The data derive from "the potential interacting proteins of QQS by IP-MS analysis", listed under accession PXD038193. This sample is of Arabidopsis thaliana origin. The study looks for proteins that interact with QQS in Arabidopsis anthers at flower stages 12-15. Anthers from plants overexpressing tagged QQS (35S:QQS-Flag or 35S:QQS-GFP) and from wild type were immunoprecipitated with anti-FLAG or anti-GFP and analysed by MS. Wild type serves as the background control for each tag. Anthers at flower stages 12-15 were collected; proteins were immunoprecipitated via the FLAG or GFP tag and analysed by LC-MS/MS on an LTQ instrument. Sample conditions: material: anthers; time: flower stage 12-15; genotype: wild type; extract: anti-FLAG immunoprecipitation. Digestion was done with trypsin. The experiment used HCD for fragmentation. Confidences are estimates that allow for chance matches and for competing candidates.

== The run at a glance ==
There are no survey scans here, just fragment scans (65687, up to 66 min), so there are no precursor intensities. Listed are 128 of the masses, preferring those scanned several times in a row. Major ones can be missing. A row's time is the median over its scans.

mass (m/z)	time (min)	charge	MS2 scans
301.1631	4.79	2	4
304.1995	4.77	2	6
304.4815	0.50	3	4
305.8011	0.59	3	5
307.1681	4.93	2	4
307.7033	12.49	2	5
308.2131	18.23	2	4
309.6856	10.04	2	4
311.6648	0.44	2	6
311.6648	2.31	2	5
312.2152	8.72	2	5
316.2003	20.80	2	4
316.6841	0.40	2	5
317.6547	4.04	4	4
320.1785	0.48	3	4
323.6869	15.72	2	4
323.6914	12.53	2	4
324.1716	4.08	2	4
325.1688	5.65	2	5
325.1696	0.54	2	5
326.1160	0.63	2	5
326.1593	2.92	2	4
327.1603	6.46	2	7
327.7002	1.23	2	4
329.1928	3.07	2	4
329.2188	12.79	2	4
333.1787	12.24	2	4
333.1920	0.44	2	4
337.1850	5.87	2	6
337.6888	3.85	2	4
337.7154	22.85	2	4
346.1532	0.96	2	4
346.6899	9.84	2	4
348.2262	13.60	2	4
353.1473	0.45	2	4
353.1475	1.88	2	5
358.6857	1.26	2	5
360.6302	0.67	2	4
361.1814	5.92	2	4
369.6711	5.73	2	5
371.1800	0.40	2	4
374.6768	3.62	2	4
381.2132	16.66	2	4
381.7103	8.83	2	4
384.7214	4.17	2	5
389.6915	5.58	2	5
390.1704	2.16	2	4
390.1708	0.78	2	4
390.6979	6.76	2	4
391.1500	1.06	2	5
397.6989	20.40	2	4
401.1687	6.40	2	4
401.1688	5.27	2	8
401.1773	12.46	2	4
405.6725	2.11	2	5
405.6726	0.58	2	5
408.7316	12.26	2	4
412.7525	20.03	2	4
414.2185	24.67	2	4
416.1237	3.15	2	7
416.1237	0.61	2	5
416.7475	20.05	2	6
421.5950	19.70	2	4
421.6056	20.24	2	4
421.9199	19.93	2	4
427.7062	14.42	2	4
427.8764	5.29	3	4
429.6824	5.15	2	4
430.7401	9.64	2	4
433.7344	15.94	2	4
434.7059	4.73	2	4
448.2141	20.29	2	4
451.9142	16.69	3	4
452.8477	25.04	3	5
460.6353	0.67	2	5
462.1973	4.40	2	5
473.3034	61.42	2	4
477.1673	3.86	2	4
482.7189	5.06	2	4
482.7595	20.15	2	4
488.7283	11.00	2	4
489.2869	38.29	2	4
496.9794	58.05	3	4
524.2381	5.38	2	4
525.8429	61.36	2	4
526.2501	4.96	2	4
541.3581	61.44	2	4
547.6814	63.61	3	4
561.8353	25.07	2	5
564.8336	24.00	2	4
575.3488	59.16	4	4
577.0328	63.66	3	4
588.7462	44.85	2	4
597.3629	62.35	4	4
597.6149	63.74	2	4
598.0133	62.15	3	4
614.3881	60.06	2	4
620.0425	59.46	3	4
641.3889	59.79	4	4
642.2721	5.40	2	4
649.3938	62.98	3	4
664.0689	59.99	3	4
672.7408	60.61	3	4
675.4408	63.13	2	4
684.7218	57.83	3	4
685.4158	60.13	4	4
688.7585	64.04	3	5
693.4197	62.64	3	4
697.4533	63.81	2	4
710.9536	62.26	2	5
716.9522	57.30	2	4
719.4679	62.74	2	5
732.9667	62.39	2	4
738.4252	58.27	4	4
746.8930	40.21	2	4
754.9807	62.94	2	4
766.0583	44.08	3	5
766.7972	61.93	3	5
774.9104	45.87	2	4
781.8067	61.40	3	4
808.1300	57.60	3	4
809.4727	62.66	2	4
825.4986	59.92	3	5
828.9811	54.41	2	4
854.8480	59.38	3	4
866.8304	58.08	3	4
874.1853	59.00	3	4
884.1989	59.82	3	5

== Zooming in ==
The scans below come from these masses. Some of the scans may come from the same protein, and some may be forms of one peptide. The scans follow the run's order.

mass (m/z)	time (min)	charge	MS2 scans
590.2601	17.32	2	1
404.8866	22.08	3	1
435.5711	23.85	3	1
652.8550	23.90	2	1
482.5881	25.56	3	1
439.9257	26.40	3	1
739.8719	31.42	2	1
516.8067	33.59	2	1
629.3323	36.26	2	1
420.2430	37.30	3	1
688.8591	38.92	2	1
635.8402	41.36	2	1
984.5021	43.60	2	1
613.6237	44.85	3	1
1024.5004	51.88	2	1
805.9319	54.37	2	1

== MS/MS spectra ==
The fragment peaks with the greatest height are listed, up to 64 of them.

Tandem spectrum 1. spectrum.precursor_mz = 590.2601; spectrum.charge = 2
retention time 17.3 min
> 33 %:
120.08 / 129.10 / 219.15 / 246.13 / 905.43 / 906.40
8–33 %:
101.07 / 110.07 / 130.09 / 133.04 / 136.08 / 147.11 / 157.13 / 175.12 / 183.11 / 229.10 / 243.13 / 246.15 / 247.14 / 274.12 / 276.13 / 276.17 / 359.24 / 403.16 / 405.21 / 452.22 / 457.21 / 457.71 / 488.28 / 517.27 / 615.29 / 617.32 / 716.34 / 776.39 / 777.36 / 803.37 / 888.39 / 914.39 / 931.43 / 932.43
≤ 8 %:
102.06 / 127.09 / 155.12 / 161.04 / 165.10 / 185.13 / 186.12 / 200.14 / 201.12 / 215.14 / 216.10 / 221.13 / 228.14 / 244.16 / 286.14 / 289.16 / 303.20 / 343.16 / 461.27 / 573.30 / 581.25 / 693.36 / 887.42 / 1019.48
Proposed sequence: C[Carbamidomethyl]LEC[Carbamidomethyl]EELAR
Probability: 0.99
Protein: Ribose-phosphate pyrophosphokinase 4 (PRS4, Q680A5)
Identified fragments:
175.12	y1
246.15	y2
359.24	y3
488.28	y4
617.32	y5
777.36	y6
906.40	y7
1019.48	y8
274.12	b2
403.16	b3
888.39	y7-H2O
133.04	a1
246.13	a2
581.25	p-H2O(2+)
102.06	immonium E

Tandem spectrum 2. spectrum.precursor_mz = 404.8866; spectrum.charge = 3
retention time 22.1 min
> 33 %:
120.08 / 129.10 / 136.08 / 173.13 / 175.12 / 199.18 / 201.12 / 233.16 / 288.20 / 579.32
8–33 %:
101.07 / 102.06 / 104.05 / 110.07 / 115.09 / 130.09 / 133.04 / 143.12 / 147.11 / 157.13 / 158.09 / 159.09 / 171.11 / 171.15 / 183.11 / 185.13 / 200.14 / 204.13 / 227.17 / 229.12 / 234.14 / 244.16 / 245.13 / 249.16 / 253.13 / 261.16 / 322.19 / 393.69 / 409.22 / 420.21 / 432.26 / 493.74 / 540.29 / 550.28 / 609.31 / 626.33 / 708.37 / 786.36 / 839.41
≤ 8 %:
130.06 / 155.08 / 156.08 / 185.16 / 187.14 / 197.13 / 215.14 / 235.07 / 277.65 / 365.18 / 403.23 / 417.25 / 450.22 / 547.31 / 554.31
Proposed sequence: LFINNAHDIR
Probability: 0.90
Protein: Ribose-phosphate pyrophosphokinase 4 (PRS4, Q680A5)
Identified fragments:
175.12	y1
288.20	y2
403.23	y3
540.29	y4
839.41	y7
420.21	y7(2+)
261.16	b2
158.09	y1-NH3
233.16	a2
110.07	immonium H
120.08	immonium F

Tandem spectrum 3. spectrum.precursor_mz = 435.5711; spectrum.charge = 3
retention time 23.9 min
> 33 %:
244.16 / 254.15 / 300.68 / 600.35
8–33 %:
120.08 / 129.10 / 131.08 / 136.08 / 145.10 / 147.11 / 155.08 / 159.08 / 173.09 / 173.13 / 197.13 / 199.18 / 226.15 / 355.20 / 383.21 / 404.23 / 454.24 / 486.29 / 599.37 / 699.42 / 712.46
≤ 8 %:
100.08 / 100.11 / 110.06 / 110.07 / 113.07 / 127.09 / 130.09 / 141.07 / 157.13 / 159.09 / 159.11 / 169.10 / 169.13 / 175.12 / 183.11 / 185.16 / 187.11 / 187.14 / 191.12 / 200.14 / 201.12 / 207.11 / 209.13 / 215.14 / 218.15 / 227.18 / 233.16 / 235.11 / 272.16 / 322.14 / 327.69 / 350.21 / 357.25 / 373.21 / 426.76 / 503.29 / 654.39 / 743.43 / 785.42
Proposed sequence: VSAYVTHGVFPK
Probability: 0.90
Protein: Ribose-phosphate pyrophosphokinase 4 (PRS4, Q680A5)
Identified fragments:
147.11	y1
244.16	y2
785.42	y7
187.11	b2
129.10	y1-H2O
130.09	y1-NH3
226.15	y2-H2O
169.10	b2-H2O
159.11	a2
110.07	immonium H
120.08	immonium F
136.08	immonium Y
Likely also present: ATVPVWAK, charge 2, m/z 436.25; its peaks: b2 173.09, y2 218.15, b3 272.16, y3 404.23, y4 503.29, y5 600.35, y6 699.42

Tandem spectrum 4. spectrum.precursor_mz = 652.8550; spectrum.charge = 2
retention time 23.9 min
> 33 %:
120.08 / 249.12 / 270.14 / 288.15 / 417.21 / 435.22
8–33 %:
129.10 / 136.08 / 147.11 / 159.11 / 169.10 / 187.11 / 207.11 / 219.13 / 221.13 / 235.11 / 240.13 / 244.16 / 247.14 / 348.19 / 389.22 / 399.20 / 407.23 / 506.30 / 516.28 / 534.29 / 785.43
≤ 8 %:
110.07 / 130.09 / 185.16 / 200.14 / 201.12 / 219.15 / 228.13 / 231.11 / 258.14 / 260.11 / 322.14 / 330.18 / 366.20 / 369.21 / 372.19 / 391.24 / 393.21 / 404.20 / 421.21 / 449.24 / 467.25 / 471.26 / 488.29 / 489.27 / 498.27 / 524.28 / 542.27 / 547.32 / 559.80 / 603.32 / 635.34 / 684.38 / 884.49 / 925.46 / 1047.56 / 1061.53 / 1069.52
The same neutral mass as scan 3, in a different charge state and at about the same time. The peaks in common include scan 3's b2, y1, y2 and y7.
Proposed sequence: VSAYVTHGVFPK
Probability: 0.99
Protein: Ribose-phosphate pyrophosphokinase 4 (PRS4, Q680A5)
Identified fragments:
147.11	y1
244.16	y2
547.32	y5
684.38	y6
785.43	y7
393.21	y7(2+)
884.49	y8
1047.56	y9
524.28	y9(2+)
559.80	y10(2+)
603.32	y11(2+)
187.11	b2
258.14	b3
421.21	b4
1061.53	b10
129.10	y1-H2O
130.09	y1-NH3
169.10	b2-H2O
240.13	b3-H2O
399.20	b8-H2O(2+)
159.11	a2
322.14	int SAY
435.22	int AYVT
110.07	immonium H
120.08	immonium F
136.08	immonium Y

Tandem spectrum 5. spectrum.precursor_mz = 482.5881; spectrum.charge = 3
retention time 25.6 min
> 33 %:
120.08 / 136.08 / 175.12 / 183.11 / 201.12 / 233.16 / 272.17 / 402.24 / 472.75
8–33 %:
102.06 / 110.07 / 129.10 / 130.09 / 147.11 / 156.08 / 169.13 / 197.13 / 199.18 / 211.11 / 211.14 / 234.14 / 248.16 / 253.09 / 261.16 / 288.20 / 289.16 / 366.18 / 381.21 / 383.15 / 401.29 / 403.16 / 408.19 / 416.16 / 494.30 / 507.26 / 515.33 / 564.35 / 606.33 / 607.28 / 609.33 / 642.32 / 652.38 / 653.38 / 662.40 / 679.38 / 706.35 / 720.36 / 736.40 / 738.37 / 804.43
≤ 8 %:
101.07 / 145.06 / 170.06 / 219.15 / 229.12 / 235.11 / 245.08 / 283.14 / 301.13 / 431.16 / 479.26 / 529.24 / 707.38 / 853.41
Proposed sequence: LLDHYPTVVC[Carbamidomethyl]TK
Probability: 0.99
Protein: Ribose-phosphate pyrophosphokinase 4 (PRS4, Q680A5)
Identified fragments:
147.11	y1
248.16	y2
408.19	y3
507.26	y4
606.33	y5
707.38	y6
804.43	y7
479.26	b4
642.32	b5
129.10	y1-H2O
130.09	y1-NH3
199.18	a2
366.18	int LDH
416.16	int DHY
529.24	int LDHY
110.07	immonium H
136.08	immonium Y

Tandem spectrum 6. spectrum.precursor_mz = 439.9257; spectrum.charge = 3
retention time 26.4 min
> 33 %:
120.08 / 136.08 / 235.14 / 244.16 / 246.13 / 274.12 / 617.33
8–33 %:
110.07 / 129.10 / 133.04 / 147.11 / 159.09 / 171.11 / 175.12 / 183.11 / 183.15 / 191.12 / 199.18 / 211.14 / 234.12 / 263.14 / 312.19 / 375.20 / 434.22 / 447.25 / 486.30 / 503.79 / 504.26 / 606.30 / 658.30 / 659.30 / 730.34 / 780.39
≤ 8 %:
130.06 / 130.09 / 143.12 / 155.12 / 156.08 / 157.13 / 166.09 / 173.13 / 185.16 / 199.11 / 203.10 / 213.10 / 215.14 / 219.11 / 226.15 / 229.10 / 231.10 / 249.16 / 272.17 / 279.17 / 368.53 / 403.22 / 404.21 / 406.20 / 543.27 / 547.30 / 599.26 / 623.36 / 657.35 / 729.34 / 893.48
Proposed sequence: TPIIGGGVHPLTR
Probability: 0.99
Protein: Exocyst subunit Exo70 family protein (AT9943_LOCUS22623, A0A7G2FNS0)
Identified fragments:
175.12	y1
486.30	y4
623.36	y5
893.48	y9
447.25	y9(2+)
503.79	y10(2+)
199.11	b2
312.19	b3
235.14	y4-NH3(2+)
171.11	a2
110.07	immonium H

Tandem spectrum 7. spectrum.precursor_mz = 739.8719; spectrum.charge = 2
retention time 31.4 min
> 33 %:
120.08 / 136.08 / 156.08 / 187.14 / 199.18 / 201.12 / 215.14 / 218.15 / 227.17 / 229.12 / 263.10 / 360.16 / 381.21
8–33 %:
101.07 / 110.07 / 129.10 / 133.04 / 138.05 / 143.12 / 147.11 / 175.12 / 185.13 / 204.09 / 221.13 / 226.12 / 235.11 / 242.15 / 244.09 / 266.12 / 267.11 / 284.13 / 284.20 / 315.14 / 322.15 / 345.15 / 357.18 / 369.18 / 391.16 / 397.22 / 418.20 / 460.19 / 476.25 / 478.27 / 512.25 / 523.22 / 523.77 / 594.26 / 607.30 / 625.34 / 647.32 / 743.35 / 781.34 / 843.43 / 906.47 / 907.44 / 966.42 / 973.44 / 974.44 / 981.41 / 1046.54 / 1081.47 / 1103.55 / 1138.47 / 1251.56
Proposed sequence: LILGDGQTFDENR via the M+1 peak
Probability: 0.85
Identified fragments:
175.12	y1
418.20	y3
781.34	y6
966.42	y8
1138.47	y10
1251.56	y11
227.17	b2
199.18	a2
284.20	int ILG
101.07	immonium Q
120.08	immonium F

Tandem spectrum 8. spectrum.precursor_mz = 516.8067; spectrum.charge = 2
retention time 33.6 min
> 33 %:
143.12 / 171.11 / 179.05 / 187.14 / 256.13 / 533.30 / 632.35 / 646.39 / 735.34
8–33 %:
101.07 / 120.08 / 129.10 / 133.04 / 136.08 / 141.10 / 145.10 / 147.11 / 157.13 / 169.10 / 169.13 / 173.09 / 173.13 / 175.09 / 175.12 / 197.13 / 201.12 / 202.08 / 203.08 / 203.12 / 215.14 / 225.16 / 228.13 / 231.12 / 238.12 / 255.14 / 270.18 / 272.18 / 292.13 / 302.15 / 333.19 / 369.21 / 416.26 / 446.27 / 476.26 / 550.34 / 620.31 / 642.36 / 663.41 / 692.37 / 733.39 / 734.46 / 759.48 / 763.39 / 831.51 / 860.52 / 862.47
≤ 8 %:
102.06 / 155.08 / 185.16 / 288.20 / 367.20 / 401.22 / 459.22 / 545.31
Proposed sequence: ATTILSLASR
Probability: 0.99
Protein: Bifunctional riboflavin biosynthesis protein RIBA 1, chloroplastic (RIBA1, P47924)
Identified fragments:
175.12	y1
333.19	y3
446.27	y4
646.39	y6
759.48	y7
860.52	y8
173.09	b2
155.08	b2-H2O
256.13	b3-H2O
369.21	b4-H2O
145.10	a2

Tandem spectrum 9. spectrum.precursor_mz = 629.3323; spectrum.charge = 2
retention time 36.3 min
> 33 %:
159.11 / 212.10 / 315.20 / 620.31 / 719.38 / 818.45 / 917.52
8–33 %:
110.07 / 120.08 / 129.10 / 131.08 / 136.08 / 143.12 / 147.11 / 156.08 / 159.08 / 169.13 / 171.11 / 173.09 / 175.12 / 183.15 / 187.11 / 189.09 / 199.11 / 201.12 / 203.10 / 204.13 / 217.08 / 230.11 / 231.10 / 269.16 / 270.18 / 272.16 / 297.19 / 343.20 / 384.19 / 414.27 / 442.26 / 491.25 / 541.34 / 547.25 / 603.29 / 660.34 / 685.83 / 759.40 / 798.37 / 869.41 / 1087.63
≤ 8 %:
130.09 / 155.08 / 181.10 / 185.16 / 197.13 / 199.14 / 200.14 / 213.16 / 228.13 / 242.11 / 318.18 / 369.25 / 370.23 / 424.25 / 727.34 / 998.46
Proposed sequence: GGPTSVVIYDIH
Probability: 0.80
Protein: Ribose-phosphate pyrophosphokinase 4 (PRS4, Q680A5), if the peptide is right
Identified fragments:
156.08	y1
269.16	y2
384.19	y3
547.25	y4
660.34	y5
759.40	y6
212.10	b3
491.25	int VIYD
110.07	immonium H
136.08	immonium Y

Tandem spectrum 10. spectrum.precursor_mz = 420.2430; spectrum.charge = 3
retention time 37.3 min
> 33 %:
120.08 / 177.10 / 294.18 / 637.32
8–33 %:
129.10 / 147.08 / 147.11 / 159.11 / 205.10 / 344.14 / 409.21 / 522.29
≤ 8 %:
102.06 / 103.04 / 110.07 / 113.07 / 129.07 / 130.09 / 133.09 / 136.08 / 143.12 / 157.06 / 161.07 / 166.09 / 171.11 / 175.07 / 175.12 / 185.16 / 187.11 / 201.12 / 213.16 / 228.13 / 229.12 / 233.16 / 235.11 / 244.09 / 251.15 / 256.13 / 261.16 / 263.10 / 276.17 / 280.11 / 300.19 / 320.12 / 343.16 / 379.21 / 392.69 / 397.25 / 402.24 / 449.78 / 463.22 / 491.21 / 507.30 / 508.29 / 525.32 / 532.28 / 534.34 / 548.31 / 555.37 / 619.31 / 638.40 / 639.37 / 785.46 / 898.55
Proposed sequence: SSSVLFLQHLK
Probability: 0.99
Protein: Vacuolar protein-sorting-associated protein 11 homolog (VPS11, Q9SJ40)
Identified fragments:
147.11	y1
397.25	y3
525.32	y4
638.40	y5
785.46	y6
898.55	y7
449.78	y7(2+)
175.07	b2
129.10	y1-H2O
130.09	y1-NH3
507.30	y4-H2O
508.29	y4-NH3
157.06	b2-H2O
244.09	b3-H2O
343.16	b4-H2O
147.08	a2
300.19	int SVL
379.21	int LQH
110.07	immonium H
120.08	immonium F

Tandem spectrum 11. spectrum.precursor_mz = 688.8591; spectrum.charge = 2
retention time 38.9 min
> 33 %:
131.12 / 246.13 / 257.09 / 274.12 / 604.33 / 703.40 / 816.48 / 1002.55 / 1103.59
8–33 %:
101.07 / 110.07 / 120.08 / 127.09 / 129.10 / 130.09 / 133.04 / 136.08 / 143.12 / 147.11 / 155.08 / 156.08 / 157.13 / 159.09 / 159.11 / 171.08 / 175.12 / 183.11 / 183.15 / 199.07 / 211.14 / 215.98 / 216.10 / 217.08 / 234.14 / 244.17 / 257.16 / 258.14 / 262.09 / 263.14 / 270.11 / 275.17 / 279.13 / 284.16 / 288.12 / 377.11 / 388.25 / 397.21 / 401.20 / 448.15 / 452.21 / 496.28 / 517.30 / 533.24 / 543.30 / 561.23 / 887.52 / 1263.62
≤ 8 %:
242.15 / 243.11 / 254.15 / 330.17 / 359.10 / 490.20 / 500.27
Proposed sequence: IC[Carbamidomethyl]TDAIVSELQK
Probability: 0.99
Protein: Ribose-phosphate pyrophosphokinase 4 (PRS4, Q680A5)
Identified fragments:
147.11	y1
275.17	y2
388.25	y3
517.30	y4
604.33	y5
703.40	y6
816.48	y7
887.52	y8
1002.55	y9
1103.59	y10
1263.62	y11
274.12	b2
490.20	b4
561.23	b5
129.10	y1-H2O
130.09	y1-NH3
257.16	y2-H2O
258.14	y2-NH3
500.27	y4-NH3
543.30	y10-H2O(2+)
246.13	a2
533.24	a5
199.07	int TD-H2O
217.08	int TD
242.15	int LQ
262.09	int C[Carbamidomethyl]T
270.11	int TDA-H2O
288.12	int TDA
330.17	int SEL
359.10	int C[Carbamidomethyl]TD-H2O
377.11	int C[Carbamidomethyl]TD
401.20	int TDAI
448.15	int C[Carbamidomethyl]TDA
101.07	immonium Q
133.04	immonium C(cam)

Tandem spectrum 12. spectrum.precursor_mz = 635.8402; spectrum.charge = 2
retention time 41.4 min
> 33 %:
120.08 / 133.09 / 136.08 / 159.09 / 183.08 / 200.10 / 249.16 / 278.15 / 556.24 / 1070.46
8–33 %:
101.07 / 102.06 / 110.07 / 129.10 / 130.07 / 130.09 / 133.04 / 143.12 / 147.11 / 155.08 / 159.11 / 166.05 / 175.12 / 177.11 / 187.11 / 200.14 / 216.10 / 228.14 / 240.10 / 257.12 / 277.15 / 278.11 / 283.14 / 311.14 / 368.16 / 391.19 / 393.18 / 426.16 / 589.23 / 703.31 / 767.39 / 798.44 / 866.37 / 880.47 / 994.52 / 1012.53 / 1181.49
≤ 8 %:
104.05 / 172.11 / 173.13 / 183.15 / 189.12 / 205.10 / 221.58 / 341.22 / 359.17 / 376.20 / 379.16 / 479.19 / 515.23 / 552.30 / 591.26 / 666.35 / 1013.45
Proposed sequence: IYNLTNYLEK
Probability: 0.99
Protein: Vacuolar protein-sorting-associated protein 11 homolog (VPS11, Q9SJ40)
Identified fragments:
147.11	y1
552.30	y4
666.35	y5
767.39	y6
880.47	y7
994.52	y8
277.15	b2
391.19	b3
129.10	y1-H2O
130.09	y1-NH3
249.16	a2
379.16	int TNY
102.06	immonium E
136.08	immonium Y
Likely also present: AQGFYFYDMK, charge 2, m/z 635.29; its peaks: b2 200.10, b3 257.12, y2 278.15, y3 393.18, y4 556.24, y5 703.31, y6 866.37, y7 1013.45, y8 1070.46

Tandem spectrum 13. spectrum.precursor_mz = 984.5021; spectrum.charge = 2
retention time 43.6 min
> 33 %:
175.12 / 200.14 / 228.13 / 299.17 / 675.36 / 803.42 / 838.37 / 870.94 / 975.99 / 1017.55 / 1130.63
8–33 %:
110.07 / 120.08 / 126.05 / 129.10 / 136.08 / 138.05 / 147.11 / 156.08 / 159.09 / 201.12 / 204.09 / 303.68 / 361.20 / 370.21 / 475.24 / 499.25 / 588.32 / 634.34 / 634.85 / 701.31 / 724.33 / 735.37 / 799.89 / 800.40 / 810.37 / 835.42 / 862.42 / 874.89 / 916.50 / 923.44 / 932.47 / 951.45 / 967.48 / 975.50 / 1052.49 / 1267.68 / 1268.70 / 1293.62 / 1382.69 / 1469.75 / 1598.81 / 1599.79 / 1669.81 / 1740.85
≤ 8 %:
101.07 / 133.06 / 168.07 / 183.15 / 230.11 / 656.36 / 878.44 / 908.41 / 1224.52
Proposed sequence: NIAAESDHITLQSINWR
Probability: 0.99
Protein: Ribose-phosphate pyrophosphokinase 4 (PRS4, Q680A5)
Identified fragments:
175.12	y1
361.20	y2
475.24	y3
588.32	y4
675.36	y5
803.42	y6
916.50	y7
1017.55	y8
1130.63	y9
1267.68	y10
634.34	y10(2+)
1382.69	y11
1469.75	y12
735.37	y12(2+)
1598.81	y13
799.89	y13(2+)
1669.81	y14
835.42	y14(2+)
1740.85	y15
870.94	y15(2+)
228.13	b2
299.17	b3
370.21	b4
499.25	b5
701.31	b7
838.37	b8
951.45	b9
1052.49	b10
1293.62	b12
862.42	y15-NH3(2+)
200.14	a2
810.37	a8
975.50	p-H2O(2+)
975.99	p-NH3(2+)
201.12	int SI
101.07	immonium Q
110.07	immonium H
159.09	immonium W
634.85	y10(2+) isotope
800.40	y13(2+) isotope

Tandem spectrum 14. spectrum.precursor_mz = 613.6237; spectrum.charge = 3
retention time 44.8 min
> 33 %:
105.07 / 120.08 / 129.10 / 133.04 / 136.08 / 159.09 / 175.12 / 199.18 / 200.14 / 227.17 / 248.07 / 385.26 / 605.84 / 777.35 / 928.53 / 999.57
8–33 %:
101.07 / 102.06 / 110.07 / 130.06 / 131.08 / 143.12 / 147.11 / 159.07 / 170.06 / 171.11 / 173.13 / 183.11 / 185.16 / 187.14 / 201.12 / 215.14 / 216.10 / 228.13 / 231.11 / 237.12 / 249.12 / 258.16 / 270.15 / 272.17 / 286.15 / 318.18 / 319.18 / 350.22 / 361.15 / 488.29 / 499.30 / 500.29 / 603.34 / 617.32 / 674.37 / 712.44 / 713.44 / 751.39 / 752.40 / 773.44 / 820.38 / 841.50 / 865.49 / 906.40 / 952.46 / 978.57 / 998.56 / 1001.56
Relative to scan 1, the neutral mass is about 659.34 Da heavier. Shared peaks include that scan's y1, y4, y6 and y7.
Proposed sequence: VHLFYC[Carbamidomethyl]LEC[Carbamidomethyl]EELAR
Probability: 0.99
Protein: Ribose-phosphate pyrophosphokinase 4 (PRS4, Q680A5)
Identified fragments:
175.12	y1
488.29	y4
777.35	y6
906.40	y7
350.22	b3
820.38	b6
102.06	immonium E
110.07	immonium H
120.08	immonium F
133.04	immonium C(cam)
136.08	immonium Y

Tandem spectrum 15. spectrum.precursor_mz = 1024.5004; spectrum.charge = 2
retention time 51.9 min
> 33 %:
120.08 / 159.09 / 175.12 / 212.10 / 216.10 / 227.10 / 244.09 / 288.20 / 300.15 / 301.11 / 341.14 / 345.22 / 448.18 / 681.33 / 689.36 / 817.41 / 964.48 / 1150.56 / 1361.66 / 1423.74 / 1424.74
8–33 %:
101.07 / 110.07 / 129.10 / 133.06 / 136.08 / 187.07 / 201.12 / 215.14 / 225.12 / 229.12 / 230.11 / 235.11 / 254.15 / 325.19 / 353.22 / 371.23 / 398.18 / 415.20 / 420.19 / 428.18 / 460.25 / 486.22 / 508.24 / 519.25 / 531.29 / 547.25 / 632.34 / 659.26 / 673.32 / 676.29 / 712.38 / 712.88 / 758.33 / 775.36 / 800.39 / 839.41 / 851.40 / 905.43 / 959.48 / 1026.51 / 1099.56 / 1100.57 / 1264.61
Relative to scan 2, this peptide measures about 835.35 Da heavier. Shared peaks include that scan's y1, y2 and y7.
Proposed sequence: SFADGFPNLFINNAHDIR
Probability: 0.90
Protein: Ribose-phosphate pyrophosphokinase 4 (PRS4, Q680A5)
Identified fragments:
175.12	y1
288.20	y2
839.41	y7
1099.56	y9
1423.74	y12
712.38	y12(2+)
235.11	b2
110.07	immonium H
120.08	immonium F
712.88	y12(2+) isotope
1100.57	y9 isotope
1424.74	y12 isotope

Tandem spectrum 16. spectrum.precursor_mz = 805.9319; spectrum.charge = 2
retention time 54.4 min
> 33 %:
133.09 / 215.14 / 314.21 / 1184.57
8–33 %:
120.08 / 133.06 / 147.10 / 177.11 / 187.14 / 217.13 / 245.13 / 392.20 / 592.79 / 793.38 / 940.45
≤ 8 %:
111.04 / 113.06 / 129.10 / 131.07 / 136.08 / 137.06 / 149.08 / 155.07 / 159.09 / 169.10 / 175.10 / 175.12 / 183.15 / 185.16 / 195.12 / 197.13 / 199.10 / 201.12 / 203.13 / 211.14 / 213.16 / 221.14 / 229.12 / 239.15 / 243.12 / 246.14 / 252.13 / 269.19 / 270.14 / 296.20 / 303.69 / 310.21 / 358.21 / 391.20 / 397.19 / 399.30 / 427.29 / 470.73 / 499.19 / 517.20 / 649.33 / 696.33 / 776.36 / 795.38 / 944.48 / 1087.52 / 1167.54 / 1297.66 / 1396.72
Proposed sequence: TLVLPFFPTGSFER
Probability: 0.99
Protein: Ribose-phosphate pyrophosphokinase 4 (PRS4, Q680A5)
Identified fragments:
175.12	y1
696.33	y6
793.38	y7
397.19	y7(2+)
940.45	y8
470.73	y8(2+)
1087.52	y9
1184.57	y10
592.79	y10(2+)
1297.66	y11
649.33	y11(2+)
1396.72	y12
215.14	b2
314.21	b3
427.29	b4
776.36	y7-NH3
1167.54	y10-NH3
197.13	b2-H2O
296.20	b3-H2O
187.14	a2
399.30	a4
183.15	int LP-CO
185.16	int LV-CO
211.14	int LP
213.16	int LV
217.13	int PF-CO
245.13	int PF
310.21	int VLP
358.21	int LPF
392.20	int PFF
120.08	immonium F

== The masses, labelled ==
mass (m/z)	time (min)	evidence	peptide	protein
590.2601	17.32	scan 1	C[Carbamidomethyl]LEC[Carbamidomethyl]EELAR	PRS4
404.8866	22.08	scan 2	LFINNAHDIR	PRS4
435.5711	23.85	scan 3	VSAYVTHGVFPK	PRS4
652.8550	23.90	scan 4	VSAYVTHGVFPK	PRS4
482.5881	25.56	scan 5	LLDHYPTVVC[Carbamidomethyl]TK	PRS4
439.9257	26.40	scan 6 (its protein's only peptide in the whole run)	TPIIGGGVHPLTR	Exocyst subunit Exo70 family protein (A0A7G2FNS0) (rests on one peptide)
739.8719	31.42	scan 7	LILGDGQTFDENR via the M+1 peak	-
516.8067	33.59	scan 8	ATTILSLASR	RIBA1
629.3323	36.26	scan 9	GGPTSVVIYDIH (uncertain)	PRS4, if the peptide is right
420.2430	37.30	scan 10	SSSVLFLQHLK	VPS11
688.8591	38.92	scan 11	IC[Carbamidomethyl]TDAIVSELQK	PRS4
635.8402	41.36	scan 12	IYNLTNYLEK	VPS11
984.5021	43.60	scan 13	NIAAESDHITLQSINWR	PRS4
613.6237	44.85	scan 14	VHLFYC[Carbamidomethyl]LEC[Carbamidomethyl]EELAR	PRS4
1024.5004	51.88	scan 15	SFADGFPNLFINNAHDIR	PRS4
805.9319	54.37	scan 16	TLVLPFFPTGSFER	PRS4

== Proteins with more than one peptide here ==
- Scans 1, 2, 3, 4, 5, 11, 13, 14, 15 and 16: 9 peptides of Ribose-phosphate pyrophosphokinase 4 (PRS4, Q680A5). These scans cover residues 14-25, 28-76, 111-124, 212-223 and 272-283 of its 337 residues. Scan 9 may belong here too.
- Scans 10 and 12: 2 peptides of Vacuolar protein-sorting-associated protein 11 homolog (VPS11, Q9SJ40). These scans cover residues 62-72 and 407-416 of its 932 residues.